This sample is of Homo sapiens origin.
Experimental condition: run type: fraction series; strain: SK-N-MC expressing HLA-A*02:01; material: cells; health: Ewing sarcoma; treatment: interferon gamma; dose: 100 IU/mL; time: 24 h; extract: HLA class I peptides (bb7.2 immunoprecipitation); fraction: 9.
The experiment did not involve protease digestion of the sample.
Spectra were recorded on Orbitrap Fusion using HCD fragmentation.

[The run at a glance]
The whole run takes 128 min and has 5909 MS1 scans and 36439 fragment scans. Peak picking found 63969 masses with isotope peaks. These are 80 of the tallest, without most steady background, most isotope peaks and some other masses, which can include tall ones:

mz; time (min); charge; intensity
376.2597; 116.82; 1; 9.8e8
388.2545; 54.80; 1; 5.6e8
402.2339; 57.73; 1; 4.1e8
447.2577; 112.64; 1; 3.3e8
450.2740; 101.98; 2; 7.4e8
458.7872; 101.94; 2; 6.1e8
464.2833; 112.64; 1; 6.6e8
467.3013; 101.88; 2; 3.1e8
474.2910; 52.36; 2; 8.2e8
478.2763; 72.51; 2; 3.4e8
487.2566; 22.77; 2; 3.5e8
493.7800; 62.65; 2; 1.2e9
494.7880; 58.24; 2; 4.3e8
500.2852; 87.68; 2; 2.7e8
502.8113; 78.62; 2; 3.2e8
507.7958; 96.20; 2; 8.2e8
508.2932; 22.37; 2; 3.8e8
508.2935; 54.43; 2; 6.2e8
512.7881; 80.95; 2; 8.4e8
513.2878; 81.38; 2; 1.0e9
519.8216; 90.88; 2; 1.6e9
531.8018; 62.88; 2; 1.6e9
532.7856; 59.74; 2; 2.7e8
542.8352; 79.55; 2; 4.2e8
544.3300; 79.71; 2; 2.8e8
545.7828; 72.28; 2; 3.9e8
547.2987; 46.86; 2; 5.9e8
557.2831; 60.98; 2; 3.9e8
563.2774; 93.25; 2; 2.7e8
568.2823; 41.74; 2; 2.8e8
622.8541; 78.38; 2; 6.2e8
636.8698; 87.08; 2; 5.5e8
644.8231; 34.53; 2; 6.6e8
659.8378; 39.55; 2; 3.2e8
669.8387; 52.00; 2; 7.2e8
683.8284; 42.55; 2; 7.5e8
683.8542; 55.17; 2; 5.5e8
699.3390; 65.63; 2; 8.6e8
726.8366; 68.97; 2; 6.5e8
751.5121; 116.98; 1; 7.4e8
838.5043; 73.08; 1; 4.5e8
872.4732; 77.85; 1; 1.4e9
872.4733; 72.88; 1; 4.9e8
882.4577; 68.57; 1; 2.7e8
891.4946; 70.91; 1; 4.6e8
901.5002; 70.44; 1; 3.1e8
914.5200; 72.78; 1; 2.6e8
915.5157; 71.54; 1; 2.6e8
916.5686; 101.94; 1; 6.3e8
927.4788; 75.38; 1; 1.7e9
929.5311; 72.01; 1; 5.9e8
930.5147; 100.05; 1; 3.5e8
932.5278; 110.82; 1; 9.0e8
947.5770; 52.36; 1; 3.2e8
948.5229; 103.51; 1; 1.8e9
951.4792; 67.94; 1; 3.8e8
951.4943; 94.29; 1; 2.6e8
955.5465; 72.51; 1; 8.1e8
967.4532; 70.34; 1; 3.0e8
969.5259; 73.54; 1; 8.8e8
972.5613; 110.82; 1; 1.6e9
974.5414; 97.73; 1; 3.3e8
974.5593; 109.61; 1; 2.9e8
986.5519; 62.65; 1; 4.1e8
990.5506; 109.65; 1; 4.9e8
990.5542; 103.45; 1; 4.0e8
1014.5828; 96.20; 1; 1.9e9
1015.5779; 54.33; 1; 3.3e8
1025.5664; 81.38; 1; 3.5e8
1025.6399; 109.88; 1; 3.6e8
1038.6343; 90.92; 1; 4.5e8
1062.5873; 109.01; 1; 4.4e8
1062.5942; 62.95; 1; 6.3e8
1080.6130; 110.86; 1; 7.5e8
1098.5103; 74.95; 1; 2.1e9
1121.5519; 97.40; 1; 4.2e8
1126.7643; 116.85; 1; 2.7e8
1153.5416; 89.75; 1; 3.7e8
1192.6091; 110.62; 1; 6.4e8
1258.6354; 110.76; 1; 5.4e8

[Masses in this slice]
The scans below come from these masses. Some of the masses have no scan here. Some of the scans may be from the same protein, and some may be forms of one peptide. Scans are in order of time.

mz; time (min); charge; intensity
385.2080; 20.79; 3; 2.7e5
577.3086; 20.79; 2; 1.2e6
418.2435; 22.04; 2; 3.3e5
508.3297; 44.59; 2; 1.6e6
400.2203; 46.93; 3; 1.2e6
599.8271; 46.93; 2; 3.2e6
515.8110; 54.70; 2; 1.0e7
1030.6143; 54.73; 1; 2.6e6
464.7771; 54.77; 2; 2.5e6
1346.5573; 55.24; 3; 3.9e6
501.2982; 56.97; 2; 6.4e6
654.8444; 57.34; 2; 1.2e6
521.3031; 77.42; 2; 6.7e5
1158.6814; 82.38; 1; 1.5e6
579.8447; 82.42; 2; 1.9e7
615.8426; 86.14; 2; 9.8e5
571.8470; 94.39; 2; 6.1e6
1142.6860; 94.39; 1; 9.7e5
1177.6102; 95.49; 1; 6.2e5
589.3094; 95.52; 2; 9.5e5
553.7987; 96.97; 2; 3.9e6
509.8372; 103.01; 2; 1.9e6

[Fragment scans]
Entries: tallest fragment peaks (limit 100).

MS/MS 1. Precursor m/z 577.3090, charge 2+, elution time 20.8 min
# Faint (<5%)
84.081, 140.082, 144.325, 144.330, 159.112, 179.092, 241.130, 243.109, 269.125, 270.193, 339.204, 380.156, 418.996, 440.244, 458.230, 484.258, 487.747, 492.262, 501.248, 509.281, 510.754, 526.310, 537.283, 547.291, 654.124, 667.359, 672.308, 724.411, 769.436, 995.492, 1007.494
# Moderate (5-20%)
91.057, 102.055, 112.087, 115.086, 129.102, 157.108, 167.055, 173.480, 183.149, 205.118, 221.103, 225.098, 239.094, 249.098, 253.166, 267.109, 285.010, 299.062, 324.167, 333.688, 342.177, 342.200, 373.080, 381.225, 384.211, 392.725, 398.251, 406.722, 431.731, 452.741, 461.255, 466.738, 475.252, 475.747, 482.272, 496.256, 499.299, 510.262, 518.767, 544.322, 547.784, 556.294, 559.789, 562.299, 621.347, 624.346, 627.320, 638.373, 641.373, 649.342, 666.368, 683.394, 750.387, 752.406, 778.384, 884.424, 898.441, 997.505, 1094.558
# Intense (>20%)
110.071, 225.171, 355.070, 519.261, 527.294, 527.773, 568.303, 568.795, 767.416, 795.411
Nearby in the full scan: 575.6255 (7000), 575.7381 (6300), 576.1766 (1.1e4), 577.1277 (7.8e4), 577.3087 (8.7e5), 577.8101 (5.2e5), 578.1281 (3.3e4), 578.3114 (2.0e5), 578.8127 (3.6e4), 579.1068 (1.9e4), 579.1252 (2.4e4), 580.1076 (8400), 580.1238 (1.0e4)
First choice: RLQEREHSV
Assignment confidence: confident, 99%
Labelled peaks:
E immonium: 102.055
H immonium: 110.071
R-NH3 immonium: 112.087
y2: 205.118
b2-NH3: 253.166
b2: 270.193
y3-H2O: 324.167
b5-NH3 2+: 333.688
y3: 342.177
b5 2+: 342.200
b3-NH3: 381.225
b3: 398.251
b6 2+: 406.722
b7-NH3 2+: 466.738
b7 2+: 475.252
a4: 499.299
b4-H2O: 509.281
b4-NH3: 510.262
b8 2+: 518.767
b4: 527.294
precursor-H2O 2+: 568.303
precursor-NH3 2+: 568.795
y5: 627.320
b5-NH3: 666.368
b5: 683.394
b6-NH3: 795.411
y7: 884.424
y8: 997.505

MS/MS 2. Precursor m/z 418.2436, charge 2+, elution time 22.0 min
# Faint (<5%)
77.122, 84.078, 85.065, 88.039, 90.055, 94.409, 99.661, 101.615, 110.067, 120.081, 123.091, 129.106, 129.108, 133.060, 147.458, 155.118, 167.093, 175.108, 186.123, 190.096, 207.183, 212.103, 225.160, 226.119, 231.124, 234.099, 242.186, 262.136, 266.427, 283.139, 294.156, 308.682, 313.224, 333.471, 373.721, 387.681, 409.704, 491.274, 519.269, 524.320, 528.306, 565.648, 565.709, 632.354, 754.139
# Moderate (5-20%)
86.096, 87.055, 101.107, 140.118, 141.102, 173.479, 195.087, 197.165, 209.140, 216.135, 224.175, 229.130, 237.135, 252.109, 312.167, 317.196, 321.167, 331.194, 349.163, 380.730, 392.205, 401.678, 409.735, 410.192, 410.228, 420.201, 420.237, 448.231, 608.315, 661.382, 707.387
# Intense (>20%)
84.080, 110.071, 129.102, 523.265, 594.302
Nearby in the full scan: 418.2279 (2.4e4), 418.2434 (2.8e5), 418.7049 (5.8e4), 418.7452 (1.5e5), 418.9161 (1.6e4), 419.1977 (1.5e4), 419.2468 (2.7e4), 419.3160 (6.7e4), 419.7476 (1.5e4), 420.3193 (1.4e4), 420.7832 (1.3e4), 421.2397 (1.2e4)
First choice: KLAPGGHVG
Assignment confidence: confident, 99%
Labelled peaks:
K-NH3 immonium: 84.080
L/I immonium: 86.096
a1: 101.107
H immonium: 110.071
y2: 175.108
internal PGG: 212.103
b2-H2O: 224.175
b2-NH3: 225.160
internal APG: 226.119
b2: 242.186
internal GGH: 252.109
y6 2+: 262.136
internal APGG: 283.139
y3-H2O: 294.156
y3: 312.167
b3: 313.224
b7 2+: 331.194
internal PGGH: 349.163
b8 2+: 380.730
precursor-NH3 2+: 409.735
internal PGGHV: 448.231
y6: 523.265
b6: 524.320
y7: 594.302
b7: 661.382
y8: 707.387

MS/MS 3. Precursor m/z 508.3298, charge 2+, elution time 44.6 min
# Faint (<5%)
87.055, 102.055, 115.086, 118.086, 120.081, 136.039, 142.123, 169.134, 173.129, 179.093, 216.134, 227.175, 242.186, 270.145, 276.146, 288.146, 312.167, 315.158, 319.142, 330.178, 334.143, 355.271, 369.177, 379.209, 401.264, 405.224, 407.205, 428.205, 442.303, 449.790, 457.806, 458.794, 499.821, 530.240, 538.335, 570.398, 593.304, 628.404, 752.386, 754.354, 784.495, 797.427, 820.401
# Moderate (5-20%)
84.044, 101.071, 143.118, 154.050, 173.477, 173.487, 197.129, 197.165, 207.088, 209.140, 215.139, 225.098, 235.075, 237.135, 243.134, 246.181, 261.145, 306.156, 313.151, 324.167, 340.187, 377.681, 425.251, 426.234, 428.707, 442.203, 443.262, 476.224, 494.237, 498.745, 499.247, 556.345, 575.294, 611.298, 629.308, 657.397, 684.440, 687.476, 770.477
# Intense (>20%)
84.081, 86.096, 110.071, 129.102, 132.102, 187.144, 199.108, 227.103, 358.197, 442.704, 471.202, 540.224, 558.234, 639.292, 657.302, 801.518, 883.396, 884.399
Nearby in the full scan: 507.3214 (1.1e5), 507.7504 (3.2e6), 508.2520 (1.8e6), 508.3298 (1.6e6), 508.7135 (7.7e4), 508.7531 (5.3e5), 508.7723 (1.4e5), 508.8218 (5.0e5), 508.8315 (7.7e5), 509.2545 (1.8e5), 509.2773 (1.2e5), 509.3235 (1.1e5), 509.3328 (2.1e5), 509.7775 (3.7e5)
First choice: TLNSKLLKV
Assignment confidence: confident, 99%
Labelled peaks:
K-NH3 immonium: 84.081
L/I immonium: 86.096
N immonium: 87.055
y1: 118.086
a2: 187.144
b2-H2O: 197.129
b2: 215.139
y2: 246.181
internal NSK-H2O: 312.167
internal NSK: 330.178
internal KLL: 355.271
y7 2+: 401.264
internal SKLL: 442.303
internal LNSK: 443.262
b8 2+: 449.790
y8 2+: 457.806
precursor-NH3 2+: 499.821
b6: 657.397
y6: 687.476
b7: 770.477
y7-NH3: 784.495
y7: 801.518
Another precursor seems to contribute: SM(ox)VHSVPEL [z=2] - y1 132.102, b2 235.075, y2 261.145, b3 334.143, y3 358.197, b4 471.202, b5 558.234, b6 657.302, b7 754.354, b8 883.396

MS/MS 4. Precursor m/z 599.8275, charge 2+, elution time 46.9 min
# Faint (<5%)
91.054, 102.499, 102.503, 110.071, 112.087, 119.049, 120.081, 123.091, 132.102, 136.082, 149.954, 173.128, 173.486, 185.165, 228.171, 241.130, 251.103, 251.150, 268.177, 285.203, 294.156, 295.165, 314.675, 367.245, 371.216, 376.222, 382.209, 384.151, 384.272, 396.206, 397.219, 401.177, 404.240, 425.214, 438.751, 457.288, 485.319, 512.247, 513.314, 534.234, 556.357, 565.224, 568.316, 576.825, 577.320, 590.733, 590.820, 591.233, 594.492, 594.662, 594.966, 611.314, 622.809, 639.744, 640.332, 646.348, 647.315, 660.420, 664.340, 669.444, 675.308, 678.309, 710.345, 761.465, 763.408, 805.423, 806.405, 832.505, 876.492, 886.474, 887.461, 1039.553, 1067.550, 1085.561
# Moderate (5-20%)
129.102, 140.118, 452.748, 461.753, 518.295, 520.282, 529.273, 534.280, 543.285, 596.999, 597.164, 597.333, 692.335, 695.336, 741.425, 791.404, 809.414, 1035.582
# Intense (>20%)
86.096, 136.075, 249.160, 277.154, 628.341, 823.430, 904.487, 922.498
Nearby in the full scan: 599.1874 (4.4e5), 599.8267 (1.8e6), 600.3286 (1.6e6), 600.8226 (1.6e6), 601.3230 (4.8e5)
First choice: YLVKREDYL
Assignment confidence: confident, 99%
Labelled peaks:
L/I immonium: 86.096
R-NH3 immonium: 112.087
y1: 132.102
Y immonium: 136.075
internal VK: 228.171
a2: 249.160
b2: 277.154
internal KR: 285.203
y2: 295.165
b3: 376.222
internal VKR: 384.272
internal RED: 401.177
b7 2+: 452.748
y7 2+: 461.753
internal VKRE: 513.314
y8 2+: 518.295
internal KRED: 529.273
b8 2+: 534.280
precursor-H2O 2+: 590.820
b5: 660.420
y5-NH3: 678.309
y5: 695.336
y6-H2O: 805.423
y6-NH3: 806.405
y6: 823.430
a7: 876.492
b7-H2O: 886.474
b7-NH3: 887.461
b7: 904.487
y7: 922.498
y8: 1035.582
a8: 1039.553
b8: 1067.550

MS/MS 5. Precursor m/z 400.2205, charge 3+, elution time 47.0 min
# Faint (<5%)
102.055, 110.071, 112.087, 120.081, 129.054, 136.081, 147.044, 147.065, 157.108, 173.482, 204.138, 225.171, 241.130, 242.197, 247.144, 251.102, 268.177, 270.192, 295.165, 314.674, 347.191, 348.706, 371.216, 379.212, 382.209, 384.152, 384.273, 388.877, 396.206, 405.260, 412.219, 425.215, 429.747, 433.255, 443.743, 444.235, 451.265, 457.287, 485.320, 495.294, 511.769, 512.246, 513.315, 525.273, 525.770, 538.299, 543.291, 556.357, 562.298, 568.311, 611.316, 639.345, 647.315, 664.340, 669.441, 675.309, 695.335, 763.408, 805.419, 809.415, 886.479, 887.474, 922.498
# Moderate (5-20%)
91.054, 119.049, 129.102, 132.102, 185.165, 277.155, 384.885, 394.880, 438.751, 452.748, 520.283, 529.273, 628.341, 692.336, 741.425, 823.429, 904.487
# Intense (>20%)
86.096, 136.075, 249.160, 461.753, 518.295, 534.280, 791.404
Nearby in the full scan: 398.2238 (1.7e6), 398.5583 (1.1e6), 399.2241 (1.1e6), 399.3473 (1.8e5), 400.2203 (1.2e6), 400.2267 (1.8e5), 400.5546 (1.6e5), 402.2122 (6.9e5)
The same neutral mass as scan 4, in a different charge state and at about the same time. Shared peaks include scan 4's b8 2+, y1, y2, y5, y6, y7, y7 2+ and y8 2+.
First choice: YLVKREDYL
Assignment confidence: confident, 99%
Labelled peaks:
L/I immonium: 86.096
E immonium: 102.055
R-NH3 immonium: 112.087
y1: 132.102
Y immonium: 136.075
a2: 249.160
b2: 277.155
y2: 295.165
internal VKR: 384.273
y6 2+: 412.219
b7-H2O 2+: 443.743
b7-NH3 2+: 444.235
b7 2+: 452.748
y7 2+: 461.753
internal VKRE: 513.315
y8 2+: 518.295
b8-H2O 2+: 525.273
b8-NH3 2+: 525.770
internal KRED: 529.273
b8 2+: 534.280
y5: 695.335
y6-H2O: 805.419
y6: 823.429
b7-H2O: 886.479
b7: 904.487
y7: 922.498

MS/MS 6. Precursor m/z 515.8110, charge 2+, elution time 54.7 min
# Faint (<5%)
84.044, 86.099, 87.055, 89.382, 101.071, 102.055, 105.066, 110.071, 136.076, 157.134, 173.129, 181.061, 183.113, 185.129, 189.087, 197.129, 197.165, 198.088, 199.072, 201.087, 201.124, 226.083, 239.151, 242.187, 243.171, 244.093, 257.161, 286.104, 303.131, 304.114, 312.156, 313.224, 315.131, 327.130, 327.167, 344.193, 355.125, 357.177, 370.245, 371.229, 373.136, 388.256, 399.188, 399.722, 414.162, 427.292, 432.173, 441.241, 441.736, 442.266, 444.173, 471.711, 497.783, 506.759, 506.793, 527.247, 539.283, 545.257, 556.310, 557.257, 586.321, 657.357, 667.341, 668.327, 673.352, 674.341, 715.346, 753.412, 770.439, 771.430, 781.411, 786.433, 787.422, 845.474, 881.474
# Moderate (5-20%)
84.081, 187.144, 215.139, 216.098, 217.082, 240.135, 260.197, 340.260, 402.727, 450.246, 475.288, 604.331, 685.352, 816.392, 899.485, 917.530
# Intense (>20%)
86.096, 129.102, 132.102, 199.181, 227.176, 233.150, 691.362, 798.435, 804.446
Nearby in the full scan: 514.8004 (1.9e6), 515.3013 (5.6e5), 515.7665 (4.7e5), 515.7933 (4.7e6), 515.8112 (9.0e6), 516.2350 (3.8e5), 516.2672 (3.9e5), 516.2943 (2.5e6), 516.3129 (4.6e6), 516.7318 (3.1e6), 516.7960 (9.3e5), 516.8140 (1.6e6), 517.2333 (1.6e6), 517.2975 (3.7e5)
First choice: LLISESQKL
Assignment confidence: confident, 99%
Labelled peaks:
E-H2O immonium: 84.044
K-NH3 immonium: 84.081
L/I immonium: 86.096
Q immonium: 101.071
E immonium: 102.055
y1: 132.102
internal IS-CO: 173.129
internal IS-H2O: 183.113
internal SE-CO: 189.087
internal SQ-H2O: 198.088
internal SE-H2O: 199.072
a2: 199.181
internal IS: 201.124
internal SQ: 216.098
internal SE: 217.082
b2: 227.176
y2-H2O: 242.187
y2-NH3: 243.171
internal QK: 257.161
y2: 260.197
internal SES-H2O: 286.104
internal SES: 304.114
b3: 340.260
internal SQK: 344.193
y3-H2O: 370.245
y3-NH3: 371.229
y3: 388.256
y7 2+: 402.727
b4: 427.292
internal SESQ: 432.173
y4: 475.288
y5-H2O: 586.321
y5: 604.331
y6-H2O: 673.352
y6-NH3: 674.341
y6: 691.362
b7-H2O: 753.412
b7: 771.430
y7-H2O: 786.433
y7-NH3: 787.422
y7: 804.446
y8: 917.530

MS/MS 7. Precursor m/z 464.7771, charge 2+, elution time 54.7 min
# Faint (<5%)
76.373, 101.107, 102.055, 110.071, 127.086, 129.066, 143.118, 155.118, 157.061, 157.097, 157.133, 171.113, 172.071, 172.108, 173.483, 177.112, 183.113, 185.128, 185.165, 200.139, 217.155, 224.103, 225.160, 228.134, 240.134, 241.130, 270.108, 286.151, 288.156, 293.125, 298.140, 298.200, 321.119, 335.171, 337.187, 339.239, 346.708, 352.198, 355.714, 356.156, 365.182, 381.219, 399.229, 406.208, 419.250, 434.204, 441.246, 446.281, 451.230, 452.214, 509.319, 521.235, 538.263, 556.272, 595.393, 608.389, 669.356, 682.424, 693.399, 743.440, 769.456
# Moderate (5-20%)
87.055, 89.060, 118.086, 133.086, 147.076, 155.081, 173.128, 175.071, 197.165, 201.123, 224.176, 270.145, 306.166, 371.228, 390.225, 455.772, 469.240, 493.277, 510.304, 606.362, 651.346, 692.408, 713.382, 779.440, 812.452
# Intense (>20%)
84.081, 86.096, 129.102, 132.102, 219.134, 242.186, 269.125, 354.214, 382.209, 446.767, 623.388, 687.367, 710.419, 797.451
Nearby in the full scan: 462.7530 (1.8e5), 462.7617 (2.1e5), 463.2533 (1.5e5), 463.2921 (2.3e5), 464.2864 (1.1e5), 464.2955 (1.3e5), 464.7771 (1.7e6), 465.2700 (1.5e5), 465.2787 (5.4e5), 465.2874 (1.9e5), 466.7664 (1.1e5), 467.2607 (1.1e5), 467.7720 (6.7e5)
First choice: KLPGNISSL
Assignment confidence: confident, 99%
Labelled peaks:
K-NH3 immonium: 84.081
L/I immonium: 86.096
N immonium: 87.055
a1: 101.107
internal PG-CO: 127.086
y1: 132.102
internal SS-CO: 147.076
internal PG: 155.081
internal SS-H2O: 157.061
internal GN: 172.071
internal SS: 175.071
internal NI-CO: 200.139
y2-H2O: 201.123
y2: 219.134
b2-H2O: 224.176
b2-NH3: 225.160
internal NI: 228.134
b2: 242.186
internal PGN: 269.125
y3-H2O: 288.156
y3: 306.166
b3: 339.239
b7-H2O 2+: 346.708
b7 2+: 355.714
internal LPGN: 382.209
b8-H2O 2+: 390.225
b8 2+: 399.229
y4: 419.250
precursor-H2O 2+: 455.772
internal PGNIS: 469.240
b5-NH3: 493.277
b5: 510.304
internal PGNISS: 556.272
a6: 595.393
b6-NH3: 606.362
b6: 623.388
y7-H2O: 669.356
a7: 682.424
y7: 687.367
b7-H2O: 692.408
b7-NH3: 693.399
b7: 710.419
a8: 769.456
b8-H2O: 779.440
b8: 797.451

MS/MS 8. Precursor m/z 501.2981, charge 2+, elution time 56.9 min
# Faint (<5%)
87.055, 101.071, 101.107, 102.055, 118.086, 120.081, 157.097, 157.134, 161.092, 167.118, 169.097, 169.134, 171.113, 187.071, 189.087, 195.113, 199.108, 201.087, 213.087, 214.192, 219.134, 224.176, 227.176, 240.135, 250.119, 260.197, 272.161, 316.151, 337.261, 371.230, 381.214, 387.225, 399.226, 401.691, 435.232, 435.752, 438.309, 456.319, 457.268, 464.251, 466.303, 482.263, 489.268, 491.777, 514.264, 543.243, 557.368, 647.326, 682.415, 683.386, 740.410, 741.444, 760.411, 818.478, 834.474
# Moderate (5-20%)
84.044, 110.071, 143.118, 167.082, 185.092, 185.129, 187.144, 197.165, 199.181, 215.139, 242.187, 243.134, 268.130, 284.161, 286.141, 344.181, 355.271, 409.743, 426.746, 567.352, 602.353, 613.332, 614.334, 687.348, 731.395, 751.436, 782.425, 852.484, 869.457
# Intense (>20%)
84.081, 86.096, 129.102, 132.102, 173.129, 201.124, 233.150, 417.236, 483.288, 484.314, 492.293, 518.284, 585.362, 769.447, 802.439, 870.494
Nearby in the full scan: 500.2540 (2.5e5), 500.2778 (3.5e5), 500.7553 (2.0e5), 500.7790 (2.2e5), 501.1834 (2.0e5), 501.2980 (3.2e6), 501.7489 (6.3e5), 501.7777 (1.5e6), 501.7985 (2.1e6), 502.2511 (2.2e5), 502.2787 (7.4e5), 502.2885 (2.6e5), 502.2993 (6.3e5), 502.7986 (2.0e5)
First choice: KLLETPSTL
Assignment confidence: confident, 99%
Labelled peaks:
E-H2O immonium: 84.044
K-NH3 immonium: 84.081
L/I immonium: 86.096
a1: 101.107
E immonium: 102.055
y1: 132.102
internal PS-CO: 157.097
internal ST-CO: 161.092
internal PS-H2O: 167.082
internal TP-CO: 171.113
internal PS: 185.092
internal ST: 189.087
internal TP: 199.108
internal LL-CO: 199.181
a2: 214.192
y2-H2O: 215.139
b2-H2O: 224.176
internal LL: 227.176
y2: 233.150
b2: 242.187
internal LE: 243.134
internal TPS-H2O: 268.130
internal TPS: 286.141
b3-H2O: 337.261
internal LET: 344.181
b3: 355.271
y4-H2O: 399.226
y4: 417.236
b8-H2O 2+: 426.746
b8 2+: 435.752
a4: 456.319
internal LLET: 457.268
b4-H2O: 466.303
b4: 484.314
precursor-H2O 2+: 492.293
y5: 518.284
a5: 557.368
b5-H2O: 567.352
b5: 585.362
y6: 647.326
b6: 682.415
b7-H2O: 751.436
y7: 760.411
b7: 769.447
b8-H2O: 852.484
b8: 870.494

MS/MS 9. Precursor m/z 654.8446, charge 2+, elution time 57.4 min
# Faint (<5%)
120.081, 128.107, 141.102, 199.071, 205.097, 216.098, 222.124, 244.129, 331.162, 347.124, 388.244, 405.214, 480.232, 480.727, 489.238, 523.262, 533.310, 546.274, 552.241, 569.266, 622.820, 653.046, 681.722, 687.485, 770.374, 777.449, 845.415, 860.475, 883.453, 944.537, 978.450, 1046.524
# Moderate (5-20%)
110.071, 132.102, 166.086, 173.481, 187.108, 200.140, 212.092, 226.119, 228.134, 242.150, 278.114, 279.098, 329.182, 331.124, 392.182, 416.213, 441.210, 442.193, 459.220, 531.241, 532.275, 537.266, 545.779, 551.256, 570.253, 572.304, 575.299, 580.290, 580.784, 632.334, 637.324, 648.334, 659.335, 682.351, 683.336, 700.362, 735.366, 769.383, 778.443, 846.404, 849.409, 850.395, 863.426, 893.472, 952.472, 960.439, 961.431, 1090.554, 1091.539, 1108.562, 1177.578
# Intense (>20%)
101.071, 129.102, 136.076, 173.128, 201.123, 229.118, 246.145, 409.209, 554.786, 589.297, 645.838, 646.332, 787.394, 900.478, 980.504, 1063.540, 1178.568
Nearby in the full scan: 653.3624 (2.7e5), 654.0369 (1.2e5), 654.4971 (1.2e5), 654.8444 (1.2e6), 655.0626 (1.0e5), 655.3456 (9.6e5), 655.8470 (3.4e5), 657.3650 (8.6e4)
First choice: SLQSDKQLYNL
Assignment confidence: confident, 99%
Labelled peaks:
Q immonium: 101.071
y1: 132.102
Y immonium: 136.076
a2: 173.128
b2: 201.123
internal QS: 216.098
y2-H2O: 228.134
y2-NH3: 229.118
internal LQ: 242.150
internal DK: 244.129
y2: 246.145
internal YN: 278.114
b3: 329.182
internal QSD: 331.124
internal SDK: 331.162
y3-NH3: 392.182
internal QLY: 405.214
y3: 409.209
b4: 416.213
internal QSDK: 459.220
b5: 531.241
b9 2+: 532.275
internal KQLY: 533.310
y9-H2O 2+: 545.779
y9-NH3 2+: 546.274
y9 2+: 554.786
b10-H2O 2+: 580.290
b10-NH3 2+: 580.784
b10 2+: 589.297
precursor-H2O 2+: 645.838
precursor-NH3 2+: 646.332
b6: 659.335
b7-H2O: 769.383
b7-NH3: 770.374
y6: 778.443
b7: 787.394
b8-NH3: 883.453
y7: 893.472
b8: 900.478
y8: 980.504
b9-NH3: 1046.524
b9: 1063.540
y9-H2O: 1090.554
y9-NH3: 1091.539
y9: 1108.562
b10: 1177.578

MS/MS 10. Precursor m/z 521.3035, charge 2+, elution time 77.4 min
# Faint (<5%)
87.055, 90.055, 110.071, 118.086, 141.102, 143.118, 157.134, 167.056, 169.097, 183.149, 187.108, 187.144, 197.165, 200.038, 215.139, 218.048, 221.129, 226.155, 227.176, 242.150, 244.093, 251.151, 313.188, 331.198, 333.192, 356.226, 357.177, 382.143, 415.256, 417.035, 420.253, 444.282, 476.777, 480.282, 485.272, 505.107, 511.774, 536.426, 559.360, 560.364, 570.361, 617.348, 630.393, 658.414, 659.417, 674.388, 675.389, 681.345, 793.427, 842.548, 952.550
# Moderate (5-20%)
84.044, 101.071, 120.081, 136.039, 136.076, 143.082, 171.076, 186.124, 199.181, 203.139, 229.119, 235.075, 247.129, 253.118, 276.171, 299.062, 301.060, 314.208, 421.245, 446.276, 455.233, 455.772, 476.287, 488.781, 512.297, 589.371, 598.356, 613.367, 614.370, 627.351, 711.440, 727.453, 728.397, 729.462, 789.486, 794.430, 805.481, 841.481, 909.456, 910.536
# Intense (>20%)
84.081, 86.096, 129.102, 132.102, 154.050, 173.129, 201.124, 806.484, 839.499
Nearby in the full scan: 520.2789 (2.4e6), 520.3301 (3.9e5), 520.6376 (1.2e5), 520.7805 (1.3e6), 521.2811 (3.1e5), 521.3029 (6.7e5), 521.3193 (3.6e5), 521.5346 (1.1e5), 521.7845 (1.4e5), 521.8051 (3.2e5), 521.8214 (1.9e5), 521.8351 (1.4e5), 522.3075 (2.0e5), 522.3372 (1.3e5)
First choice: SLLTFKVYA
Assignment confidence: confident, 99%
Labelled peaks:
K-NH3 immonium: 84.081
L/I immonium: 86.096
y1: 90.055
F immonium: 120.081
Y immonium: 136.076
a2: 173.129
b2: 201.124
y2: 253.118
b3: 314.208
b4: 415.256
y7 2+: 421.245
internal TFKV: 476.287
b8 2+: 476.777
y4: 480.282
precursor-H2O 2+: 512.297
y5: 627.351
y6: 728.397
b7: 789.486
y7: 841.481
b8: 952.550
Another precursor seems to contribute: SM(ox)FGKLIDL [z=2] - y1 132.102, b2 235.075, y2 247.129, b3 382.143, y6 658.414, b7 793.427, y7 805.481

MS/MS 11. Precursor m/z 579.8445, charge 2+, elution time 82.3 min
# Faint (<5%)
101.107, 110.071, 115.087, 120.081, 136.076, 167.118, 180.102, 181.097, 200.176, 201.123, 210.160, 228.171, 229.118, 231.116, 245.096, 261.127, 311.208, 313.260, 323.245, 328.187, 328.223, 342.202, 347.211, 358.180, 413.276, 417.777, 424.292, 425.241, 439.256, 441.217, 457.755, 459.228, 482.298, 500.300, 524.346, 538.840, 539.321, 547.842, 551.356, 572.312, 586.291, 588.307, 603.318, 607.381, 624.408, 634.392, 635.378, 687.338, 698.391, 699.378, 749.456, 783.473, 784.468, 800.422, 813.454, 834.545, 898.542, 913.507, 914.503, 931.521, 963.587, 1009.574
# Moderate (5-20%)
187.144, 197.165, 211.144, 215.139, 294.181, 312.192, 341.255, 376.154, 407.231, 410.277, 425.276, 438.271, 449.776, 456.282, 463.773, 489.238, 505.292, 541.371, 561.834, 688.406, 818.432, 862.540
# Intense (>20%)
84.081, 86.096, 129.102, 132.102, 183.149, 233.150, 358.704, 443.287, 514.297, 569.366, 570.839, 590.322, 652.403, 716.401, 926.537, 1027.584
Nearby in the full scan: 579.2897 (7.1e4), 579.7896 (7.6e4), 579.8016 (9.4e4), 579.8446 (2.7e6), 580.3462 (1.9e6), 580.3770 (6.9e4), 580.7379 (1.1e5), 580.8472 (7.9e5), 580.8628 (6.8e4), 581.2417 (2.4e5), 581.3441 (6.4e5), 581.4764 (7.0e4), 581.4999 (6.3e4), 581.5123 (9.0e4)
First choice: KVLDIM(ox)PLTL
Assignment confidence: confident, 99%
Labelled peaks:
K-NH3 immonium: 84.081
L/I immonium: 86.096
a1: 101.107
y1: 132.102
a2: 200.176
internal LD-CO: 201.123
b2-H2O: 210.160
b2-NH3: 211.144
y2-H2O: 215.139
b2: 228.171
internal LD: 229.118
y2: 233.150
internal M(ox)P: 245.096
internal IM(ox): 261.127
internal PLT-H2O: 294.181
internal PLT: 312.192
a3: 313.260
b3-H2O: 323.245
internal VLD: 328.187
y3-H2O: 328.223
b3: 341.255
internal LDI: 342.202
internal IM(ox)P: 358.180
b6 2+: 358.704
internal DIM(ox): 376.154
b7 2+: 407.231
y4-H2O: 425.276
b4-H2O: 438.271
b4-NH3: 439.256
y4: 443.287
b4: 456.282
internal M(ox)PLT: 459.228
b8 2+: 463.773
internal LDIM(ox): 489.238
b9-H2O 2+: 505.292
b9 2+: 514.297
a5: 541.371
precursor-CH4SO 2+: 547.842
b5-H2O: 551.356
b5: 569.366
precursor-H2O 2+: 570.839
y5-H2O: 572.312
y5: 590.322
b6-CH4SO: 652.403
a6: 688.406
b6-H2O: 698.391
b6-NH3: 699.378
b6: 716.401
b7-CH4SO: 749.456
y7-H2O: 800.422
b7: 813.454
y7: 818.432
b8-CH4SO: 862.540
a8: 898.542
y8-H2O: 913.507
b8: 926.537
y8: 931.521
b9-CH4SO: 963.587
b9-H2O: 1009.574
b9: 1027.584

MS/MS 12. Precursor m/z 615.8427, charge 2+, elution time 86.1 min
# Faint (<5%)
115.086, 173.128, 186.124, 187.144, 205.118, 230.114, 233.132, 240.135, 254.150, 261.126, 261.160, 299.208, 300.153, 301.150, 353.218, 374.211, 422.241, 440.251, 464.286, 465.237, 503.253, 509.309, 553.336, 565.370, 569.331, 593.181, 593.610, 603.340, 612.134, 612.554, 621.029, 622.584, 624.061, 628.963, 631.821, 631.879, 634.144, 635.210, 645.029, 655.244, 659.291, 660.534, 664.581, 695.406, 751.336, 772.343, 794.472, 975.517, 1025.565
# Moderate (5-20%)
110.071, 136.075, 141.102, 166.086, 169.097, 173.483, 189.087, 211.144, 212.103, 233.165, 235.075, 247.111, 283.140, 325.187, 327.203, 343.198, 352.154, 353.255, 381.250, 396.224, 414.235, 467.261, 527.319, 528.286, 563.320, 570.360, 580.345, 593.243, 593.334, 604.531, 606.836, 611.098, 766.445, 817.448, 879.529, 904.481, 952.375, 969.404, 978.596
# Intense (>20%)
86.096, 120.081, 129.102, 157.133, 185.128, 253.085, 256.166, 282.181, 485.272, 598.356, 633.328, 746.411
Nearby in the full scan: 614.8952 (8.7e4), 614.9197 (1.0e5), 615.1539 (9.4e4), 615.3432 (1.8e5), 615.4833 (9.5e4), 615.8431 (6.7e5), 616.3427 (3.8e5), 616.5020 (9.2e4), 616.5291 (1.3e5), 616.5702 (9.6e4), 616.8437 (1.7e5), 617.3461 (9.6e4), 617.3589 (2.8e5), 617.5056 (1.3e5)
First choice: ALAASALPALVM(ox)S
Assignment confidence: confident, 99%
Labelled peaks:
L/I immonium: 86.096
internal PA-CO: 141.102
a2: 157.133
internal PA: 169.097
b2: 185.128
y2-CH4SO: 189.087
internal LP: 211.144
internal AAS-H2O: 212.103
internal AAS: 230.114
y2-H2O: 235.075
internal VM(ox): 247.111
y2: 253.085
b3: 256.166
internal ALP: 282.181
a4: 299.208
internal AASA: 301.150
b4: 327.203
internal LAAS: 343.198
y3: 352.154
internal ALPA: 353.218
internal PALV: 381.250
b5-H2O: 396.224
b5: 414.235
y4: 465.237
b6-H2O: 467.261
b6: 485.272
internal PALVM(ox): 528.286
y6-CH4SO: 569.331
a7: 570.360
b7-H2O: 580.345
b7: 598.356
precursor-H2O 2+: 606.836
y6: 633.328
b8: 695.406
y7: 746.411
b9: 766.445
y8: 817.448
b10: 879.529
y9: 904.481
y10: 975.517
b11: 978.596

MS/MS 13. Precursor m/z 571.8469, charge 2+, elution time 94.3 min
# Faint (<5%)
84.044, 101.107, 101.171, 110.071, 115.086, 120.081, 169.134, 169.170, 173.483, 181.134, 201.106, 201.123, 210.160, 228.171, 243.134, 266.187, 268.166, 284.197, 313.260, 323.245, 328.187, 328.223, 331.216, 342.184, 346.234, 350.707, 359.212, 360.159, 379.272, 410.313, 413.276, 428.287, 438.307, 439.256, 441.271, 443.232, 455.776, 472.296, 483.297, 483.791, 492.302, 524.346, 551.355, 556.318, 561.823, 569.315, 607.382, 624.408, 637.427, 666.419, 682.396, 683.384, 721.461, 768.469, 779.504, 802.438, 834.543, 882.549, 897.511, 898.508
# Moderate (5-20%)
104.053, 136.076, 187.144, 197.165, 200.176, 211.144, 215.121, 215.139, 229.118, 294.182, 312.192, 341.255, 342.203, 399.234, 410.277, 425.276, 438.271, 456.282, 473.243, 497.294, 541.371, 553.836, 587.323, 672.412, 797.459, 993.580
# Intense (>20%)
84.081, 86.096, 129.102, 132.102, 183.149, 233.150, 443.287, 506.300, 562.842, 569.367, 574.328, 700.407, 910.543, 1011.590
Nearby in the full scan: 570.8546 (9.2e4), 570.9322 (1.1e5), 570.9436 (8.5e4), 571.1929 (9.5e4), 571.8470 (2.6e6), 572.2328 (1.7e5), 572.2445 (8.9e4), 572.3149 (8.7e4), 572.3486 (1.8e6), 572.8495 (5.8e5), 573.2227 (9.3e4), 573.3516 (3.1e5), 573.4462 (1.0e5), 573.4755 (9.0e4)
Compared with scan 11, this peptide measures about 16.00 Da lighter. The peaks in common include that scan's b2, b3, b4, b5, y1, y2 and y4. Shifted by that mass, divided by the ion's charge: scan 11's b6 to 700.407, b6 2+ to 350.707, b7 to 797.459, b7 2+ to 399.234, b8 to 910.543.
First choice: KVLDIMPLTL
Assignment confidence: confident, 99%
Labelled peaks:
K-NH3 immonium: 84.081
L/I immonium: 86.096
a1: 101.107
M immonium: 104.053
y1: 132.102
a2: 200.176
internal LD-CO: 201.123
b2-H2O: 210.160
b2-NH3: 211.144
y2-H2O: 215.139
b2: 228.171
internal LD: 229.118
y2: 233.150
internal PLT-H2O: 294.182
internal PLT: 312.192
a3: 313.260
b3-H2O: 323.245
internal VLD: 328.187
y3-H2O: 328.223
b3: 341.255
internal IMP: 342.184
internal LDI: 342.203
y3: 346.234
b6 2+: 350.707
internal DIM: 360.159
b7 2+: 399.234
y4-H2O: 425.276
a4: 428.287
b4-H2O: 438.271
b4-NH3: 439.256
internal VLDI: 441.271
internal MPLT: 443.232
y4: 443.287
b8 2+: 455.776
b4: 456.282
internal LDIM: 473.243
b9-H2O 2+: 497.294
b9 2+: 506.300
a5: 541.371
b5-H2O: 551.355
y5-H2O: 556.318
precursor-H2O 2+: 562.842
b5: 569.367
y5: 574.328
a6: 672.412
b6-H2O: 682.396
b6-NH3: 683.384
b6: 700.407
b7: 797.459
y7: 802.438
a8: 882.549
y8-H2O: 897.511
b8: 910.543
b9-H2O: 993.580
b9: 1011.590

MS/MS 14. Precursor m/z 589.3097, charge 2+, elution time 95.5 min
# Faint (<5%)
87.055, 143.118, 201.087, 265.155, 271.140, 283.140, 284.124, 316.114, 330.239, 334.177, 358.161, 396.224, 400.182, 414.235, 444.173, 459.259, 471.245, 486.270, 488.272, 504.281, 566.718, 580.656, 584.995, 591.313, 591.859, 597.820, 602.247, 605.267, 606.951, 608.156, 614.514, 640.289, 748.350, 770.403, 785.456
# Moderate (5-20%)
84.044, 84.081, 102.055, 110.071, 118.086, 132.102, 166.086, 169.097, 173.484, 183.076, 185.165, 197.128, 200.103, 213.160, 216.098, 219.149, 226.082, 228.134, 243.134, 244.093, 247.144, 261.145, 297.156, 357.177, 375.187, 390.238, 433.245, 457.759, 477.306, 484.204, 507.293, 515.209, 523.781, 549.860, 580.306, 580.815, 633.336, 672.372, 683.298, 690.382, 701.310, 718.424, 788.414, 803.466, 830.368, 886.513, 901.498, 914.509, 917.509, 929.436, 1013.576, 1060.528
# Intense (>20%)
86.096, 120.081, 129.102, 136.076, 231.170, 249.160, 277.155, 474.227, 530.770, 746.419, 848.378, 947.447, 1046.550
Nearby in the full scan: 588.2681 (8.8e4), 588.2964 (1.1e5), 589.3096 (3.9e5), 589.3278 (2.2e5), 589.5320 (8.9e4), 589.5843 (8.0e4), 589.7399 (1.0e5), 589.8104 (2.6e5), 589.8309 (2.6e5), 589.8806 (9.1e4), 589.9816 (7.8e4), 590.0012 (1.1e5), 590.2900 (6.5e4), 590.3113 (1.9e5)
First choice: AQAEDSVFVIV
Assignment confidence: confident, 99%
Labelled peaks:
E-H2O immonium: 84.044
L/I immonium: 86.096
E immonium: 102.055
y1: 118.086
F immonium: 120.081
b2-NH3: 183.076
b2: 200.103
y2-H2O: 213.160
y2: 231.170
b3: 271.140
internal AED: 316.114
y3: 330.239
internal SVF: 334.177
b4: 400.182
internal SVFV: 433.245
internal QAED: 444.173
y4: 477.306
b5: 515.209
precursor-H2O 2+: 580.306
b6: 602.247
b7-H2O: 683.298
b7: 701.310
b8-H2O: 830.368
b8: 848.378
b9-H2O: 929.436
b9: 947.447
b10: 1060.528
Another precursor seems to contribute: YIIGGSVINEL [z=2] - y1 132.102, y2 261.145, b2 277.155, y3 375.187, b3 390.238, y4 488.272, b5 504.281, b6 591.313, b7 690.382, y8 788.414, b8 803.466, y9 901.498, b9 917.509, b10 1046.550

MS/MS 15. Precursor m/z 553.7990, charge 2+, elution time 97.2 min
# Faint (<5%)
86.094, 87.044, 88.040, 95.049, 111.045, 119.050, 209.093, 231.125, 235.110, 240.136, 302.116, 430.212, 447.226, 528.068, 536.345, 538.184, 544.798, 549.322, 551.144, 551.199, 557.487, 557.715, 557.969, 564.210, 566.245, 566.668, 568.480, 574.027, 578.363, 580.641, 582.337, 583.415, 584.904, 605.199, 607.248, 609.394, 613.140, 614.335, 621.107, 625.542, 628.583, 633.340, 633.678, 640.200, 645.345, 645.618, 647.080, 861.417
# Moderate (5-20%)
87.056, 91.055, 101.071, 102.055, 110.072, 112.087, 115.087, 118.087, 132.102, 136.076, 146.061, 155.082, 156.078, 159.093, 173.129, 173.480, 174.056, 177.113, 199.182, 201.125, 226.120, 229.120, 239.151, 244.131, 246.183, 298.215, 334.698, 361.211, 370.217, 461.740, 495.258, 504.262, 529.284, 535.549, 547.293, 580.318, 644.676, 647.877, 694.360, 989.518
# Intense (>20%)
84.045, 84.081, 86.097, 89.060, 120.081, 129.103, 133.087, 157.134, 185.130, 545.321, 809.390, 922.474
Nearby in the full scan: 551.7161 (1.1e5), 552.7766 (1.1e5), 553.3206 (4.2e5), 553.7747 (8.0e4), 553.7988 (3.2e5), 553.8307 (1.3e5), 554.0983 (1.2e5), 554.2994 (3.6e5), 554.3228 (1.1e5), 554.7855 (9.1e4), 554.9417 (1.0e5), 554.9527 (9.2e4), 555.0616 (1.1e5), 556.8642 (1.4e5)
First choice: ALIDFWDKV
Assignment confidence: confident, 99%
Labelled peaks:
K-NH3 immonium: 84.081
L/I immonium: 86.097
D immonium: 88.040
y1: 118.087
F immonium: 120.081
a2: 157.134
W immonium: 159.093
b2: 185.130
y2: 246.183
b3: 298.215
y3: 361.211
internal WDK: 430.212
y7 2+: 461.740
b8 2+: 495.258
y4-H2O: 529.284
precursor-H2O 2+: 544.798
y4: 547.293
internal DFWD: 564.210
y5: 694.360
y6: 809.390
b7: 861.417
y7: 922.474
b8: 989.518

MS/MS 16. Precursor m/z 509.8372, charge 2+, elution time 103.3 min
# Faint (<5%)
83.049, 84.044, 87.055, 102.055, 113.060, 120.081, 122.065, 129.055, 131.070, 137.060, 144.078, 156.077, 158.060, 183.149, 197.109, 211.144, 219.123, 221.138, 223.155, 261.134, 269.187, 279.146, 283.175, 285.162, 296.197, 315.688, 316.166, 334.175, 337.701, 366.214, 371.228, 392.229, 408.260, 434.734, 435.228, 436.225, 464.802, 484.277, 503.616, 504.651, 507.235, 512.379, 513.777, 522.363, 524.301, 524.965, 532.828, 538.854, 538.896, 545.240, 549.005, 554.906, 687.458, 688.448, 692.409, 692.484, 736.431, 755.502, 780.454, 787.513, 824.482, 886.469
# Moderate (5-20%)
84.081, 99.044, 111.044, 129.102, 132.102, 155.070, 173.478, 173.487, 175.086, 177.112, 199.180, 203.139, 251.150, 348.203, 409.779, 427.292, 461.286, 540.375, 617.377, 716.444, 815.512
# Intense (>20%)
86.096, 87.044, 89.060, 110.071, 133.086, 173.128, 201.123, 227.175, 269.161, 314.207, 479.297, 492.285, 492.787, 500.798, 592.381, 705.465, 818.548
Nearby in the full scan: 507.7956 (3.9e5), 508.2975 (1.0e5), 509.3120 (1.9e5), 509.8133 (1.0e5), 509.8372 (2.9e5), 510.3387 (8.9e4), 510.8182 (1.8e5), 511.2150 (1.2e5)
First choice: SLLLIPIHL
Assignment confidence: confident, 99%
Labelled peaks:
L/I immonium: 86.096
H immonium: 110.071
y1: 132.102
a2: 173.128
internal IP-CO: 183.149
internal LL-CO: 199.180
b2: 201.123
internal IP: 211.144
internal LL: 227.175
y2-H2O: 251.150
y2: 269.161
b3-H2O: 296.197
b3: 314.207
internal PIH: 348.203
y7 2+: 409.779
b4: 427.292
y4-H2O: 461.286
y4: 479.297
a5: 512.379
b5-H2O: 522.363
b5: 540.375
y5: 592.381
y6: 705.465
y7: 818.548

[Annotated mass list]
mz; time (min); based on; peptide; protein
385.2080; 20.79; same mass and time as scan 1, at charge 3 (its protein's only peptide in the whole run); RLQEREHSV; SENP1 (rests on one peptide)
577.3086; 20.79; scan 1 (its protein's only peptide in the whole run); RLQEREHSV; SENP1 (rests on one peptide)
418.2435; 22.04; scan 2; KLAPGGHVG; RPL4
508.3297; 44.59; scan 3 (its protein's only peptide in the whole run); TLNSKLLKV; USP3 (rests on one peptide)
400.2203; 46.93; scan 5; YLVKREDYL; NDUFC2 (or a close relative)
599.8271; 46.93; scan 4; YLVKREDYL; NDUFC2 (or a close relative)
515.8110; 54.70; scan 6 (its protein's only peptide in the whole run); LLISESQKL; ZNF346 (rests on one peptide)
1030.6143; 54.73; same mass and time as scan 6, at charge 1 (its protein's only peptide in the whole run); LLISESQKL; ZNF346 (rests on one peptide)
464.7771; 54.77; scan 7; KLPGNISSL; PARG
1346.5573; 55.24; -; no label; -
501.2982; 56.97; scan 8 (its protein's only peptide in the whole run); KLLETPSTL; EXOC2 (rests on one peptide)
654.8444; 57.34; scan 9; SLQSDKQLYNL; WDR75
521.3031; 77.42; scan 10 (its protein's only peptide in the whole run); SLLTFKVYA; APOO (rests on one peptide)
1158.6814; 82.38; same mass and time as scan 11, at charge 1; KVLDIM(ox)PLTL; DDX24
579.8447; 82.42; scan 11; KVLDIM(ox)PLTL; DDX24
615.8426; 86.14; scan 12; ALAASALPALVM(ox)S; RPL4
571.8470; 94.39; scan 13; KVLDIMPLTL; DDX24
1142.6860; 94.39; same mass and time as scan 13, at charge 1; KVLDIMPLTL; DDX24
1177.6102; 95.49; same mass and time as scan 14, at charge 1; AQAEDSVFVIV; WDR75
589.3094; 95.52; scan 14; AQAEDSVFVIV; WDR75
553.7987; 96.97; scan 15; ALIDFWDKV; PARG
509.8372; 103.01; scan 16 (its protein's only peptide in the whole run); SLLLIPIHL; SENP5 (rests on one peptide)

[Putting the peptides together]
- Scans 2 and 12: 2 peptides of Large ribosomal subunit protein uL4 (RPL4, P36578). These scans cover residues 127-139 and 239-247 of its 427 residues.
- Scans 7 and 15: 2 peptides of Poly(ADP-ribose) glycohydrolase (PARG, Q86W56). These scans cover residues 385-393 and 572-580 of its 976 residues.
- Scans 9 and 14: 2 peptides of WD repeat-containing protein 75 (WDR75, Q8IWA0). These scans cover residues 109-119 and 362-372 of its 830 residues.